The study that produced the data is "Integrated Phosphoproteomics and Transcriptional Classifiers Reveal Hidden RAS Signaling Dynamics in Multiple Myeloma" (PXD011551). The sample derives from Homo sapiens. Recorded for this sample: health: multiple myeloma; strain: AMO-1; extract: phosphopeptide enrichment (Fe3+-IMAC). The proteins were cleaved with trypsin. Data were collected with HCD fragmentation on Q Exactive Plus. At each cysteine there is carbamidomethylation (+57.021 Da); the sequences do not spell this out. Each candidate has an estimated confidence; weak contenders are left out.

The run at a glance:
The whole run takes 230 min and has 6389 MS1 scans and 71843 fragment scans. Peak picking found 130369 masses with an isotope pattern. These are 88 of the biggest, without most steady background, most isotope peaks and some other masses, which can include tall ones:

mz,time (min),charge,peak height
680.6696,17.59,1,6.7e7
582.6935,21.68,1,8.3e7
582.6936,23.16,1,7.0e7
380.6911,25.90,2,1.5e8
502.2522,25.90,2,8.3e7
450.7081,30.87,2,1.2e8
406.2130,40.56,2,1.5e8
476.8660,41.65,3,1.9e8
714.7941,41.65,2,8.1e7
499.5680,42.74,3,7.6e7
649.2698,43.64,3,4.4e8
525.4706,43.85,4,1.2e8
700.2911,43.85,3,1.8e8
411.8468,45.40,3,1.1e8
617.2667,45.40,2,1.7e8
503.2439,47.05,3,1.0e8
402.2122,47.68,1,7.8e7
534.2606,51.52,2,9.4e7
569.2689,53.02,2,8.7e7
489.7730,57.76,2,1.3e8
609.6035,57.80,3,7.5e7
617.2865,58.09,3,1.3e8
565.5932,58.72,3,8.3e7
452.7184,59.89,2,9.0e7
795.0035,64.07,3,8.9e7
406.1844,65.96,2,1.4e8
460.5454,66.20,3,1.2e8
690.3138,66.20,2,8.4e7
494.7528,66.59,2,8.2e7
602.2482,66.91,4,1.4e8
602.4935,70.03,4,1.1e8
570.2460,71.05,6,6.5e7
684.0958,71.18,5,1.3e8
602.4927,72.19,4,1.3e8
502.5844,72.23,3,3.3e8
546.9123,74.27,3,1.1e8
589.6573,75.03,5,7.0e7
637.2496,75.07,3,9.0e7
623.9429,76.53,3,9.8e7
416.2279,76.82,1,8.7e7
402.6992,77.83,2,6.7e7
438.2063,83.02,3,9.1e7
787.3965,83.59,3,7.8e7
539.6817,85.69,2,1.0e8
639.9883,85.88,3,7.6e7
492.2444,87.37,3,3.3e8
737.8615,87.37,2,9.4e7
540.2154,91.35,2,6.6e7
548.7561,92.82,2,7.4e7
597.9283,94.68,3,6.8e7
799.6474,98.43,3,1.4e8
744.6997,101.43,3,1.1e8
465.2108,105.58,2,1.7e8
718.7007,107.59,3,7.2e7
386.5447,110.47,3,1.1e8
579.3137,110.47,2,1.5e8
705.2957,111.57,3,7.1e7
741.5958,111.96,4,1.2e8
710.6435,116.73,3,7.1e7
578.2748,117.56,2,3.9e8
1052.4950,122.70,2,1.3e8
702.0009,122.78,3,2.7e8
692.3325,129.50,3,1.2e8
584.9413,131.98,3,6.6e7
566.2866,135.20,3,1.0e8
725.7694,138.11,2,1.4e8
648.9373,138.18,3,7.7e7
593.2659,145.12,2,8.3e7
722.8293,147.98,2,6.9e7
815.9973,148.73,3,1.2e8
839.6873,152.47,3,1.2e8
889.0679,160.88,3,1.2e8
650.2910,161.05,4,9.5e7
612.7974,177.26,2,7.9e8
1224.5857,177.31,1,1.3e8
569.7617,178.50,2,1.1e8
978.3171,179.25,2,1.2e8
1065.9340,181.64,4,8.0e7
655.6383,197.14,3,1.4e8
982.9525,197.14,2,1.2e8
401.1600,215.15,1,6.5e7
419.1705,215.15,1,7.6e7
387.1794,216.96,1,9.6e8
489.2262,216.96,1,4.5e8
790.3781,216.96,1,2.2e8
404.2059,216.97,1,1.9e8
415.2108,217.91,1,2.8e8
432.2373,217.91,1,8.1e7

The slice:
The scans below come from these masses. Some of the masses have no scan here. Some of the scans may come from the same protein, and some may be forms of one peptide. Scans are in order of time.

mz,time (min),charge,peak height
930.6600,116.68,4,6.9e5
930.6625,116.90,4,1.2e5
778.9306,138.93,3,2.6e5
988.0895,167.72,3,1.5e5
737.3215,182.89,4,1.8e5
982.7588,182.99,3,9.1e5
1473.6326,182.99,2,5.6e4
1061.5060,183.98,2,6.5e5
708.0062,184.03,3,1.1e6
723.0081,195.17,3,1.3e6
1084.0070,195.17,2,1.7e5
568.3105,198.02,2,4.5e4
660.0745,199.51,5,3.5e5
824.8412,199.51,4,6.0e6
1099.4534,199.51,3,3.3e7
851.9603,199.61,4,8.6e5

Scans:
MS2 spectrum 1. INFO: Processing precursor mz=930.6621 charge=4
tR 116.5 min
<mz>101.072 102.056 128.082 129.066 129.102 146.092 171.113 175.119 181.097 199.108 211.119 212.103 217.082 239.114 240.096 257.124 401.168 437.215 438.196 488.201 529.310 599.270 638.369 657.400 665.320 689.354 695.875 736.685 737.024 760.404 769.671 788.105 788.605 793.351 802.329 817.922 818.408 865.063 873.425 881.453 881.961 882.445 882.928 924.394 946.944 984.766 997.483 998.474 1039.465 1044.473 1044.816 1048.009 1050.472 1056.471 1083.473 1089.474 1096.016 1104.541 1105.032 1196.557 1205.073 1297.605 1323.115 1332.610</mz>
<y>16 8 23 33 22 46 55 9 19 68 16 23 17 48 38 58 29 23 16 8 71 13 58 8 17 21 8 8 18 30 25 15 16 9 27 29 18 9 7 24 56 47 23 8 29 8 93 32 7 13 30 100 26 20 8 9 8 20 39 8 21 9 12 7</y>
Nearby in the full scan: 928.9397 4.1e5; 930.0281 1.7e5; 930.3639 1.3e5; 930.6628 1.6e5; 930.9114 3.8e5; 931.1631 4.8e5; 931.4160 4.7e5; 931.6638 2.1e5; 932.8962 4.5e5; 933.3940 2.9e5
Peptide: QQPTPTS[Phospho]DSSSDSNLTTEEDEDRPEVHKPISGR [0.20]; else QQPTPTSDS[Phospho]SSDSNLTTEEDEDRPEVHKPISGR [0.20]; else QQPT[Phospho]PTSDSSSDSNLTTEEDEDRPEVHKPISGR [0.15]; else QQPTPTSDSS[Phospho]SDSNLTTEEDEDRPEVHKPISGR [0.15]
Source protein: T-lymphocyte surface antigen Ly-9 (LY9, Q9HBG7), if the peptide is right
Annotation for the first candidate:
  175.119 y1
  529.310 y5
  657.400 y6
  638.369 y11^2
  695.875 y12^2
  760.404 y13^2
  817.922 y14^2
  882.445 y15^2
  946.944 y16^2
  997.483 y17^2
  665.320 y17^3
  1048.009 y18^2
  1104.541 y19^2
  1205.073 y21^2
  257.124 b2
  873.425 y15-H2O^2
  1096.016 y19-NH3^2
  1196.557 y21-NH3^2
  1297.605 y23-NH3^2
  239.114 b2-H2O
  240.096 b2-NH3
  437.215 b4-H2O
  438.196 b4-NH3
  802.329 b7-H2O
  924.394 b9-H3PO4
  101.072 a1
  171.113 internal PT-CO
  181.097 internal PT-H2O
  199.108 internal PT
  102.056 immonium E

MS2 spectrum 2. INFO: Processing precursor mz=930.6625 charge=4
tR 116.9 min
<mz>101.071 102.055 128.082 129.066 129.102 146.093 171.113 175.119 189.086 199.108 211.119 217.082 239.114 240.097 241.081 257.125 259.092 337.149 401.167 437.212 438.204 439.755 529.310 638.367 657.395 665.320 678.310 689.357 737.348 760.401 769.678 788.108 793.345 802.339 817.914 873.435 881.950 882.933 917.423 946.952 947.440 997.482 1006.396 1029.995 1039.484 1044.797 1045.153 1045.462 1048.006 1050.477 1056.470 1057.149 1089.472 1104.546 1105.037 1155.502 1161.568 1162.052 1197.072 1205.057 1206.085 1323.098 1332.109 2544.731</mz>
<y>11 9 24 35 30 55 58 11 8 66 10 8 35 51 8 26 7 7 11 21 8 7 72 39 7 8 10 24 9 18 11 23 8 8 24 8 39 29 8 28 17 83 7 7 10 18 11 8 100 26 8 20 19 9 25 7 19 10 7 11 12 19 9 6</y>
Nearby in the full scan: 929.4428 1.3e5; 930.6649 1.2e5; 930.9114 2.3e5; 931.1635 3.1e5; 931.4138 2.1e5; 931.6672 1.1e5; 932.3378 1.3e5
Peptide: QQPT[Phospho]PTSDSSSDSNLTTEEDEDRPEVHKPISGR [0.25]; else QQPTPTS[Phospho]DSSSDSNLTTEEDEDRPEVHKPISGR [0.15]; else QQPTPTSDS[Phospho]SSDSNLTTEEDEDRPEVHKPISGR [0.10]; else QQPTPTSDSS[Phospho]SDSNLTTEEDEDRPEVHKPISGR [0.10]
Source protein: T-lymphocyte surface antigen Ly-9 (LY9, Q9HBG7), if the peptide is right
Annotation for the first candidate:
  175.119 y1
  529.310 y5
  638.367 y11^2
  760.401 y13^2
  817.914 y14^2
  946.952 y16^2
  997.482 y17^2
  665.320 y17^3
  1048.006 y18^2
  1104.546 y19^2
  1161.568 y20^2
  257.125 b2
  873.435 y15-H2O^2
  1039.484 y18-NH3^2
  239.114 b2-H2O
  240.097 b2-NH3
  337.149 b3-NH3
  437.212 b4-H3PO4
  101.071 a1
  171.113 internal PT-CO
  189.086 internal TS
  199.108 internal PT
  241.081 internal EE-H2O
  259.092 internal EE
  401.167 internal PTSD
  102.055 immonium E

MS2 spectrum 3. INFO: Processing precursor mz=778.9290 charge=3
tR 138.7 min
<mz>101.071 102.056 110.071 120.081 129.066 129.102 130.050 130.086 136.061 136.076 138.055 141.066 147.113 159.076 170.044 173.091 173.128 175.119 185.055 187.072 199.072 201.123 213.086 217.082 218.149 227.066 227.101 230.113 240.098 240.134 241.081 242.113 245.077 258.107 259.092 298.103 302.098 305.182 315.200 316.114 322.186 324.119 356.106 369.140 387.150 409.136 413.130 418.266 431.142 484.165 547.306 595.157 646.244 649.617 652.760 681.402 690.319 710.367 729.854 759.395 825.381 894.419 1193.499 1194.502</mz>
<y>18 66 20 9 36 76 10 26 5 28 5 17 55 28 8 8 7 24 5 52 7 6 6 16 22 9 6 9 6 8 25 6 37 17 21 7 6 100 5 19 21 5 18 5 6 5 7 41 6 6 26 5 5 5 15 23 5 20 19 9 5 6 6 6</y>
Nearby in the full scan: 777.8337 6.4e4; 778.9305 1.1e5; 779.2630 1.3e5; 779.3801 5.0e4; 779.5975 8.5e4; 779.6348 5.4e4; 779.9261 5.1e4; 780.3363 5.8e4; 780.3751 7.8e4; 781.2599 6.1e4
Peptide: AGEEDEGEEDS[Phospho]DS[Phospho]DYEISAK [0.99]
Source protein: NBAS subunit of NRZ tethering complex (NBAS, A2RRP1)
Annotation:
  147.113 y1
  218.149 y2
  305.182 y3
  418.266 y4
  547.306 y5
  710.367 y6
  129.066 b2
  258.107 b3
  387.150 b4
  129.102 y1-H2O
  130.086 y1-NH3
  201.123 y2-NH3
  894.419 y8-H3PO4
  646.244 y11-H3PO4^2
  240.098 b3-H2O
  369.140 b4-H2O
  484.165 b5-H2O
  101.071 a2
  230.113 a3
  298.103 internal GEE-H2O
  302.098 internal DEG
  316.114 internal GEE
  431.142 internal GEED
  102.056 immonium E
  136.076 immonium Y

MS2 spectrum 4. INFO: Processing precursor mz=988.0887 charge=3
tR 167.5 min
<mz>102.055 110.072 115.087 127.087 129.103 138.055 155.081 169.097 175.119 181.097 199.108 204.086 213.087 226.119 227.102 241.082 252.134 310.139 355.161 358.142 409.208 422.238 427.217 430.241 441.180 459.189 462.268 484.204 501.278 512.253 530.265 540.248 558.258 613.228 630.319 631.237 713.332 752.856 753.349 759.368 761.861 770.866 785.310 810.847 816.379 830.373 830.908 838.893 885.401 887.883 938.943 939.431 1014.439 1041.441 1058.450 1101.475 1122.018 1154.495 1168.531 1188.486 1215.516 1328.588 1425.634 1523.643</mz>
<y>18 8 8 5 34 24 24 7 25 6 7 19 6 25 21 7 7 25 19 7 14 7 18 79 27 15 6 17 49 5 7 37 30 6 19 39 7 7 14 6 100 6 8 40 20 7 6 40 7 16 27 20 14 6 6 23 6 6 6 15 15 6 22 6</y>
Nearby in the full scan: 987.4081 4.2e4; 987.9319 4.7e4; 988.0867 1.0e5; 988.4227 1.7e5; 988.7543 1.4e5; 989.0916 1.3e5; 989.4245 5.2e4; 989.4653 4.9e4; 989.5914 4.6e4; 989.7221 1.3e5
Peptide: MPETVPQEEM[Oxidation]PGPPLNSES[Phospho]GEEAPTGR [0.95]
Source protein: DNA-directed RNA polymerase I subunit RPA34 (POLR1G, O15446)
Annotation:
  175.119 y1
  430.241 y4
  501.278 y5
  630.319 y6
  759.368 y7
  816.379 y8
  1523.643 y14
  810.847 y15^2
  887.883 y17^2
  358.142 b3
  459.189 b4
  558.258 b5
  1041.441 b9
  1188.486 b10
  885.401 y9-H3PO4
  1014.439 y10-H3PO4
  1101.475 y11-H3PO4
  1215.516 y12-H3PO4
  1328.588 y13-H3PO4
  1425.634 y14-H3PO4
  713.332 y14-H3PO4^2
  761.861 y15-H3PO4^2
  838.893 y17-H3PO4^2
  441.180 b4-H2O
  540.248 b5-H2O
  530.265 a5
  127.087 internal PG-CO
  155.081 internal PG
  169.097 internal AP
  181.097 internal PT-H2O
  199.108 internal PT
  226.119 internal PQ
  227.102 internal PE
  252.134 internal PGP
  355.161 internal PQE
  422.238 internal PPLN
  427.217 internal PETV
  462.268 internal PGPPL
  484.204 internal PQEE
  631.237 internal PQEEM[Oxidation]
  102.055 immonium E

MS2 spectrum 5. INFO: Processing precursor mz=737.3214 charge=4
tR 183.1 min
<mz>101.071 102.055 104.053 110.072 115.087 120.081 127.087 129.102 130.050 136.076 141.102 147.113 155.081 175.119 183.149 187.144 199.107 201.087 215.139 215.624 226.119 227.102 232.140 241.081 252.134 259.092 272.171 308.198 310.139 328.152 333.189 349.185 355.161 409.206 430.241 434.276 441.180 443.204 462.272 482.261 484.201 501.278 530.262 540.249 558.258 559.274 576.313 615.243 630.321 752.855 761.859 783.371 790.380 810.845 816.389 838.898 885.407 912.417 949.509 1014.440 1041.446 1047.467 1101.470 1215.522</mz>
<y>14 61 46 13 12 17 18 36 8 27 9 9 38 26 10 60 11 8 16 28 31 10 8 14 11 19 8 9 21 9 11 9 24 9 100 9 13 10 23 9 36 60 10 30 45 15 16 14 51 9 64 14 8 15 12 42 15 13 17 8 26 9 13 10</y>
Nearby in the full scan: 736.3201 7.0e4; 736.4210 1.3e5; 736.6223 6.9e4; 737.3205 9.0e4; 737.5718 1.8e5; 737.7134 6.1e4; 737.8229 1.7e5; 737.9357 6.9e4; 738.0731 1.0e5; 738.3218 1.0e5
Compared with scan 4, the neutral mass is about 15.99 Da lighter. Shared peaks include scan 4's b5, b9, y1, y4, y5, y6, y8 and y15^2.
Peptide: MPETVPQEEMPGPPLNSES[Phospho]GEEAPTGR [0.98]
Source protein: DNA-directed RNA polymerase I subunit RPA34 (POLR1G, O15446)
Annotation:
  175.119 y1
  232.140 y2
  333.189 y3
  430.241 y4
  215.624 y4^2
  501.278 y5
  630.321 y6
  816.389 y8
  810.845 y15^2
  558.258 b5
  783.371 b7
  912.417 b8
  1041.446 b9
  885.407 y9-H3PO4
  443.204 y9-H3PO4^2
  1014.440 y10-H3PO4
  1101.470 y11-H3PO4
  1215.522 y12-H3PO4
  761.859 y15-H3PO4^2
  838.898 y17-H3PO4^2
  441.180 b4-H2O
  540.249 b5-H2O
  530.262 a5
  127.087 internal PG-CO
  155.081 internal PG
  199.107 internal PT
  201.087 internal EA
  226.119 internal PQ
  227.102 internal PE
  241.081 internal EE-H2O
  252.134 internal PGP
  259.092 internal EE
  308.198 internal PPL
  310.139 internal PET-H2O
  328.152 internal PET
  349.185 internal PGPP
  355.161 internal PQE
  462.272 internal PGPPL
  484.201 internal PQEE
  576.313 internal PGPPLN
  615.243 internal PQEEM
  101.071 immonium Q
  102.055 immonium E
  104.053 immonium M

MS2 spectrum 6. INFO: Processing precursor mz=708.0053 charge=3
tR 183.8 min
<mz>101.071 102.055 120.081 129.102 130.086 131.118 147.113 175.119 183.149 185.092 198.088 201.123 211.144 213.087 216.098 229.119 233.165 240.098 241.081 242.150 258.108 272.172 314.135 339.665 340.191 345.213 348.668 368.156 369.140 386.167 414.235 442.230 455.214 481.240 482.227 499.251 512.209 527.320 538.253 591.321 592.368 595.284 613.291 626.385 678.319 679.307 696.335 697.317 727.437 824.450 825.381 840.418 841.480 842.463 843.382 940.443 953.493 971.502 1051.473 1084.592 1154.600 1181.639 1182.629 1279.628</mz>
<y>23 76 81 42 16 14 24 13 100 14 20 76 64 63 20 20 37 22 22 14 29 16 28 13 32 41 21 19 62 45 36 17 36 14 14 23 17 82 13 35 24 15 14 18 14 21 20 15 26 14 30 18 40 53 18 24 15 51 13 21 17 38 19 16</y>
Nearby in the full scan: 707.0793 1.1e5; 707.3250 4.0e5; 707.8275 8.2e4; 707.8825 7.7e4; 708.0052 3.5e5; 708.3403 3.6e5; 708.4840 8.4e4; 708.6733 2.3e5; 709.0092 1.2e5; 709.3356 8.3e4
Peptide: QEQINTEPLEDTVLS[Phospho]PTK [0.99]
Source protein: DNA-directed RNA polymerase I subunit RPA34 (POLR1G, O15446)
Annotation:
  147.113 y1
  345.213 y3
  512.209 y4
  1279.628 y11
  258.108 b2
  386.167 b3
  499.251 b4
  613.291 b5
  843.382 b7
  940.443 b8
  129.102 y1-H2O
  130.086 y1-NH3
  414.235 y4-H3PO4
  527.320 y5-H3PO4
  626.385 y6-H3PO4
  727.437 y7-H3PO4
  842.463 y8-H3PO4
  971.502 y9-H3PO4
  1051.473 y9-H2O
  1084.592 y10-H3PO4
  1181.639 y11-H3PO4
  591.321 y11-H3PO4^2
  240.098 b2-H2O
  241.081 b2-NH3
  368.156 b3-H2O
  369.140 b3-NH3
  481.240 b4-H2O
  482.227 b4-NH3
  595.284 b5-H2O
  696.335 b6-H2O
  697.317 b6-NH3
  825.381 b7-H2O
  101.071 a1
  183.149 internal PL-CO
  198.088 internal NT-H2O
  201.123 internal TV
  211.144 internal PL
  216.098 internal NT
  242.150 internal QI
  455.214 internal PLED
  102.055 immonium E

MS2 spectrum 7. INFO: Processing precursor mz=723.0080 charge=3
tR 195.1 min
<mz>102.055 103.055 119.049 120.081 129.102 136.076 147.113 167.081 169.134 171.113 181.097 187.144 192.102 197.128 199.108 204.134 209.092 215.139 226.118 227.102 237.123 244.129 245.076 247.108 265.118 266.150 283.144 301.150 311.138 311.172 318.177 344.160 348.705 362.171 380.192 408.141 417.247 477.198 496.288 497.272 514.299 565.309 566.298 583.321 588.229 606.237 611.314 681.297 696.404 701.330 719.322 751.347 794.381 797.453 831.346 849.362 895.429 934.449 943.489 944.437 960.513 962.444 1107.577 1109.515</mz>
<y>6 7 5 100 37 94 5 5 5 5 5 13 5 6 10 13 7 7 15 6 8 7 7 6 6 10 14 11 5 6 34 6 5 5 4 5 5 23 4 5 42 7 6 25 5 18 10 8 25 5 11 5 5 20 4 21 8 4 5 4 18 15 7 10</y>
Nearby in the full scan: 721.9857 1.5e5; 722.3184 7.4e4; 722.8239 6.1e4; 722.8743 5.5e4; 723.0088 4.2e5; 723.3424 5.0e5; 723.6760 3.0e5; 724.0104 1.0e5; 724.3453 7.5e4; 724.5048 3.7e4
Peptide: DKPTYDEIFYTLS[Phospho]PVNGK [0.99]
Source protein: EH domain-containing protein 1 (EHD1, Q9H4M9)
Annotation:
  147.113 y1
  204.134 y2
  318.177 y3
  417.247 y4
  514.299 y5
  681.297 y6
  794.381 y7
  895.429 y8
  244.129 b2
  849.362 b7
  962.444 b8
  1109.515 b9
  129.102 y1-H2O
  301.150 y3-NH3
  497.272 y5-NH3
  583.321 y6-H3PO4
  696.404 y7-H3PO4
  348.705 y7-H3PO4^2
  797.453 y8-H3PO4
  960.513 y9-H3PO4
  1107.577 y10-H3PO4
  226.118 b2-H2O
  227.102 b2-NH3
  831.346 b7-H2O
  944.437 b8-H2O
  934.449 a8
  169.134 internal PV-CO
  171.113 internal PT-CO
  181.097 internal PT-H2O
  187.144 internal TL-CO
  197.128 internal PV
  199.108 internal PT
  215.139 internal TL
  237.123 internal TY-CO
  245.076 internal DE
  247.108 internal TY-H2O
  265.118 internal TY
  283.144 internal FY-CO
  311.138 internal FY
  311.172 internal PVN
  344.160 internal PTY-H2O
  362.171 internal PTY
  408.141 internal YDE
  477.198 internal PTYD
  606.237 internal PTYDE
  719.322 internal PTYDEI
  102.055 immonium E
  120.081 immonium F
  136.076 immonium Y

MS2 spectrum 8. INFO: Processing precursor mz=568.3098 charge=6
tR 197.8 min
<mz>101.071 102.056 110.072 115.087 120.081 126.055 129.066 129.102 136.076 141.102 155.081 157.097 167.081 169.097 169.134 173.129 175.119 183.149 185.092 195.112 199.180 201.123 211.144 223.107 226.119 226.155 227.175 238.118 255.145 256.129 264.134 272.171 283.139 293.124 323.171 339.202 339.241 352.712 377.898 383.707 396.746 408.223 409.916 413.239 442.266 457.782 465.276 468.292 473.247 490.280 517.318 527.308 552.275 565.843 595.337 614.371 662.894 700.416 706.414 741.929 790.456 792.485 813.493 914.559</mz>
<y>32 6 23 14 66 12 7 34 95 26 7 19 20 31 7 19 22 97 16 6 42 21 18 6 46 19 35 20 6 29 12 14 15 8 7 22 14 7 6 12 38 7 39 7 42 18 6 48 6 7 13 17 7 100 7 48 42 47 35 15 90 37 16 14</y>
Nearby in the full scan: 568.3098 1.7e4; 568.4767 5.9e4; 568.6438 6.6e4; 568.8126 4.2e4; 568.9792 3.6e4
Peptide: ILEGPQQSLSGS[Phospho]PLQPIPASPPPQIPPGLRPR [0.50]; else ILEGPQQS[Phospho]LSGSPLQPIPASPPPQIPPGLRPR [0.20]; else ILEGPQQSLS[Phospho]GSPLQPIPASPPPQIPPGLRPR [0.20]
Source protein: DNA-directed RNA polymerase I subunit RPA34 (POLR1G, O15446)
Annotation for the first candidate:
  175.119 y1
  272.171 y2
  792.485 y7
  396.746 y7^2
  517.318 y9^2
  565.843 y10^2
  614.371 y11^2
  409.916 y11^3
  662.894 y12^2
  442.266 y12^3
  706.414 y13^2
  741.929 y14^2
  790.456 y15^2
  527.308 y15^3
  227.175 b2
  413.239 b4
  255.145 y2-NH3
  199.180 a2
  238.118 internal PAS-H2O
  256.129 internal PAS
  283.139 internal GPQ
  323.171 internal PPQ
  339.202 internal PLQ
  101.071 immonium Q
  102.056 immonium E

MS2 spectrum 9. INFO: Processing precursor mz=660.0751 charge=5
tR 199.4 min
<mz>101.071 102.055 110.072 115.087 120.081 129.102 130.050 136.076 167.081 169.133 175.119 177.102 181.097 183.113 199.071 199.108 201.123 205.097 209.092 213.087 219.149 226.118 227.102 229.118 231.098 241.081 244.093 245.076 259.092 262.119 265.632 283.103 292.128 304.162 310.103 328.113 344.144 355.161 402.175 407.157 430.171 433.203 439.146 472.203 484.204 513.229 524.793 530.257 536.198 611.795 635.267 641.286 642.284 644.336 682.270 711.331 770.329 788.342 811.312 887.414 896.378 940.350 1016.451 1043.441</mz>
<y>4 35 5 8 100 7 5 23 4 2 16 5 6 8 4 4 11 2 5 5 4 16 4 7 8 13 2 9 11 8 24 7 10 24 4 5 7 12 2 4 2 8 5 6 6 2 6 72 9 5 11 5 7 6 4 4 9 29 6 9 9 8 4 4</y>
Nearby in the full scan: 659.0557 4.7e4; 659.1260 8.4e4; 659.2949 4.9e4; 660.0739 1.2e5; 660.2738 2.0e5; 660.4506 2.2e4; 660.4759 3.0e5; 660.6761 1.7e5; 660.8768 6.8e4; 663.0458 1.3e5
Peptide: YQDEVFGGFVTEPQEES[Phospho]EEEVEEPEER [0.60]; else YQDEVFGGFVT[Phospho]EPQEESEEEVEEPEER [0.40]
Source protein: Ras GTPase-activating protein-binding protein 1 (G3BP1, Q13283)
Annotation for the first candidate:
  175.119 y1
  304.162 y2
  433.203 y3
  530.257 y4
  265.632 y4^2
  788.342 y6
  887.414 y7
  1016.451 y8
  292.128 b2
  407.157 b3
  536.198 b4
  635.267 b5
  896.378 b8
  1043.441 b9
  513.229 y4-NH3
  641.286 y5-H2O
  770.329 y6-H2O
  177.102 internal FG-CO
  183.113 internal VT-H2O
  199.108 internal EP-CO
  201.123 internal VT
  205.097 internal FG
  209.092 internal EP-H2O
  213.087 internal TE-H2O
  226.118 internal PQ
  227.102 internal EP
  229.118 internal EV
  231.098 internal TE
  241.081 internal EE-H2O
  244.093 internal QD
  245.076 internal DE
  259.092 internal EE
  262.119 internal FGG
  344.144 internal DEV
  355.161 internal EPQ
  472.203 internal QDEV
  484.204 internal EPQE
  101.071 immonium Q
  102.055 immonium E
  120.081 immonium F
  136.076 immonium Y

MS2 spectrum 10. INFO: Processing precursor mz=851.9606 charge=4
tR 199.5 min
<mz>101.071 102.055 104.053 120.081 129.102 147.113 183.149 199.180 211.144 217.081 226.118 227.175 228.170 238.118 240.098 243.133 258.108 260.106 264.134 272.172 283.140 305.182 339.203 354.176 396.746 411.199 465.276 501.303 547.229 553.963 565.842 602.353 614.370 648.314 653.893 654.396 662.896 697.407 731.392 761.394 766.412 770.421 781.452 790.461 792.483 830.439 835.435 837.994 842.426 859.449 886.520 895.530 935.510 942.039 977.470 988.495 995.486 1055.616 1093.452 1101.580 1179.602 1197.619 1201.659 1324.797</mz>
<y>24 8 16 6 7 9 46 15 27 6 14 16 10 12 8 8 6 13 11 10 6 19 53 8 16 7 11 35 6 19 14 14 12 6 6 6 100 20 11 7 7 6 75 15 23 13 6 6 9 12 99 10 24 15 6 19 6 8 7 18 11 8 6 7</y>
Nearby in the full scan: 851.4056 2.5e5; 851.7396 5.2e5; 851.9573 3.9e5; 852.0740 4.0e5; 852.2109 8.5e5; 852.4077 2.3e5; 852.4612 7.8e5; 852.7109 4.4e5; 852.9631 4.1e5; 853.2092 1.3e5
Peptide: ILEGPQQSLSGSPLQPIPAS[Phospho]PPPQIPPGLRPR [0.90]
Source protein: DNA-directed RNA polymerase I subunit RPA34 (POLR1G, O15446)
Annotation:
  272.172 y2
  792.483 y7
  396.746 y7^2
  565.842 y10^2
  614.370 y11^2
  1324.797 y12
  662.896 y12^2
  830.439 y15^2
  553.963 y15^3
  935.510 y17^2
  227.175 b2
  766.412 b7
  1197.619 b12
  697.407 y13-H3PO4^2
  781.452 y15-H3PO4^2
  837.994 y16-H3PO4^2
  886.520 y17-H3PO4^2
  1055.616 y20-H3PO4^2
  835.435 b8-H2O
  1179.602 b12-H2O
  199.180 a2
  183.149 internal PL-CO
  211.144 internal PL
  226.118 internal PQ
  243.133 internal LE
  283.140 internal GPQ
  339.203 internal PLQ
  354.176 internal PQQ
  411.199 internal GPQQ
  101.071 immonium Q
  102.055 immonium E

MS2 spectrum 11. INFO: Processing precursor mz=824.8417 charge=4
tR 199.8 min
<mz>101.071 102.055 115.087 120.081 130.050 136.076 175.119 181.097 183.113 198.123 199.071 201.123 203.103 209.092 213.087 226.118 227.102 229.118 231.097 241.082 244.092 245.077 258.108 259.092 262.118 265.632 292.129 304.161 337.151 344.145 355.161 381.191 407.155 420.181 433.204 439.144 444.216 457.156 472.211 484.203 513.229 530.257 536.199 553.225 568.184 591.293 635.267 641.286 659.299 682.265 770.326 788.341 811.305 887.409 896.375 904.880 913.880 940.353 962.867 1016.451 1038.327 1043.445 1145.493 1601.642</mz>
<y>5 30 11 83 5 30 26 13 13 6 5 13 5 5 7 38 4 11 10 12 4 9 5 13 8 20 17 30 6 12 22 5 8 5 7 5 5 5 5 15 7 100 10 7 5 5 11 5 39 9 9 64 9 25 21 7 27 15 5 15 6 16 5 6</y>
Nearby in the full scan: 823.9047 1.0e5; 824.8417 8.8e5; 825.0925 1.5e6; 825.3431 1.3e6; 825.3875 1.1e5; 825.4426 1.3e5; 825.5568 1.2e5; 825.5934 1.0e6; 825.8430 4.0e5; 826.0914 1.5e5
Peptide: YQDEVFGGFVTEPQEES[Phospho]EEEVEEPEER [0.98]
Source protein: Ras GTPase-activating protein-binding protein 1 (G3BP1, Q13283)
Annotation:
  175.119 y1
  304.161 y2
  433.204 y3
  530.257 y4
  265.632 y4^2
  659.299 y5
  788.341 y6
  887.409 y7
  1016.451 y8
  1145.493 y9
  962.867 y15^2
  292.129 b2
  407.155 b3
  536.199 b4
  635.267 b5
  896.375 b8
  1043.445 b9
  513.229 y4-NH3
  641.286 y5-H2O
  770.326 y6-H2O
  1601.642 y13-H3PO4
  913.880 y15-H3PO4^2
  183.113 internal VT-H2O
  198.123 internal PQ-CO
  201.123 internal VT
  203.103 internal TE-CO
  209.092 internal EP-H2O
  213.087 internal TE-H2O
  226.118 internal PQ
  227.102 internal EP
  229.118 internal EV
  231.097 internal TE
  241.082 internal EE-H2O
  244.092 internal QD
  245.077 internal DE
  258.108 internal QE
  259.092 internal EE
  262.118 internal FGG
  337.151 internal EPQ-H2O
  344.145 internal DEV
  355.161 internal EPQ
  484.203 internal EPQE
  101.071 immonium Q
  102.055 immonium E
  120.081 immonium F
  136.076 immonium Y

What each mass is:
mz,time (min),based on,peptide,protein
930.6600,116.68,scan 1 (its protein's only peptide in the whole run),QQPTPTS[Phospho]DSSSDSNLTTEEDEDRPEVHKPISGR (only a guess),"LY9, if the peptide is right (rests on one peptide)"
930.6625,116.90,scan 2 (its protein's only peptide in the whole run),QQPT[Phospho]PTSDSSSDSNLTTEEDEDRPEVHKPISGR (only a guess),"LY9, if the peptide is right (rests on one peptide)"
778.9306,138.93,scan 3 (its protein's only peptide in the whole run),AGEEDEGEEDS[Phospho]DS[Phospho]DYEISAK,NBAS (rests on one peptide)
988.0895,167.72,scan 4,MPETVPQEEM[Oxidation]PGPPLNSES[Phospho]GEEAPTGR,POLR1G
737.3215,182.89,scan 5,MPETVPQEEMPGPPLNSES[Phospho]GEEAPTGR,POLR1G
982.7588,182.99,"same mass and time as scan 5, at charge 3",MPETVPQEEMPGPPLNSES[Phospho]GEEAPTGR,POLR1G
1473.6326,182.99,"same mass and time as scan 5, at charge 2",MPETVPQEEMPGPPLNSES[Phospho]GEEAPTGR,POLR1G
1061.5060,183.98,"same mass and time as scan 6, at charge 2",QEQINTEPLEDTVLS[Phospho]PTK,POLR1G
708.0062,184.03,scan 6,QEQINTEPLEDTVLS[Phospho]PTK,POLR1G
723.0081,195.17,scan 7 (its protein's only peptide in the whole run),DKPTYDEIFYTLS[Phospho]PVNGK,EHD1 (rests on one peptide)
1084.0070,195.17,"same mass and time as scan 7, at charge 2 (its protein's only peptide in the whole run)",DKPTYDEIFYTLS[Phospho]PVNGK,EHD1 (rests on one peptide)
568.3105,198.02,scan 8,ILEGPQQSLSGS[Phospho]PLQPIPASPPPQIPPGLRPR (site uncertain),POLR1G
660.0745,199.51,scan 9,YQDEVFGGFVTEPQEES[Phospho]EEEVEEPEER (site uncertain),G3BP1
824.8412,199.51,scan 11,YQDEVFGGFVTEPQEES[Phospho]EEEVEEPEER,G3BP1
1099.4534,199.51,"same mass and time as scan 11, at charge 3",YQDEVFGGFVTEPQEES[Phospho]EEEVEEPEER,G3BP1
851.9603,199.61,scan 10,ILEGPQQSLSGSPLQPIPAS[Phospho]PPPQIPPGLRPR,POLR1G

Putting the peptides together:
- Scans 4, 5, 6, 8 and 10: 3 peptides of DNA-directed RNA polymerase I subunit RPA34 (POLR1G, O15446). These scans cover residues 117-148, 271-288 and 472-498 of its 510 residues.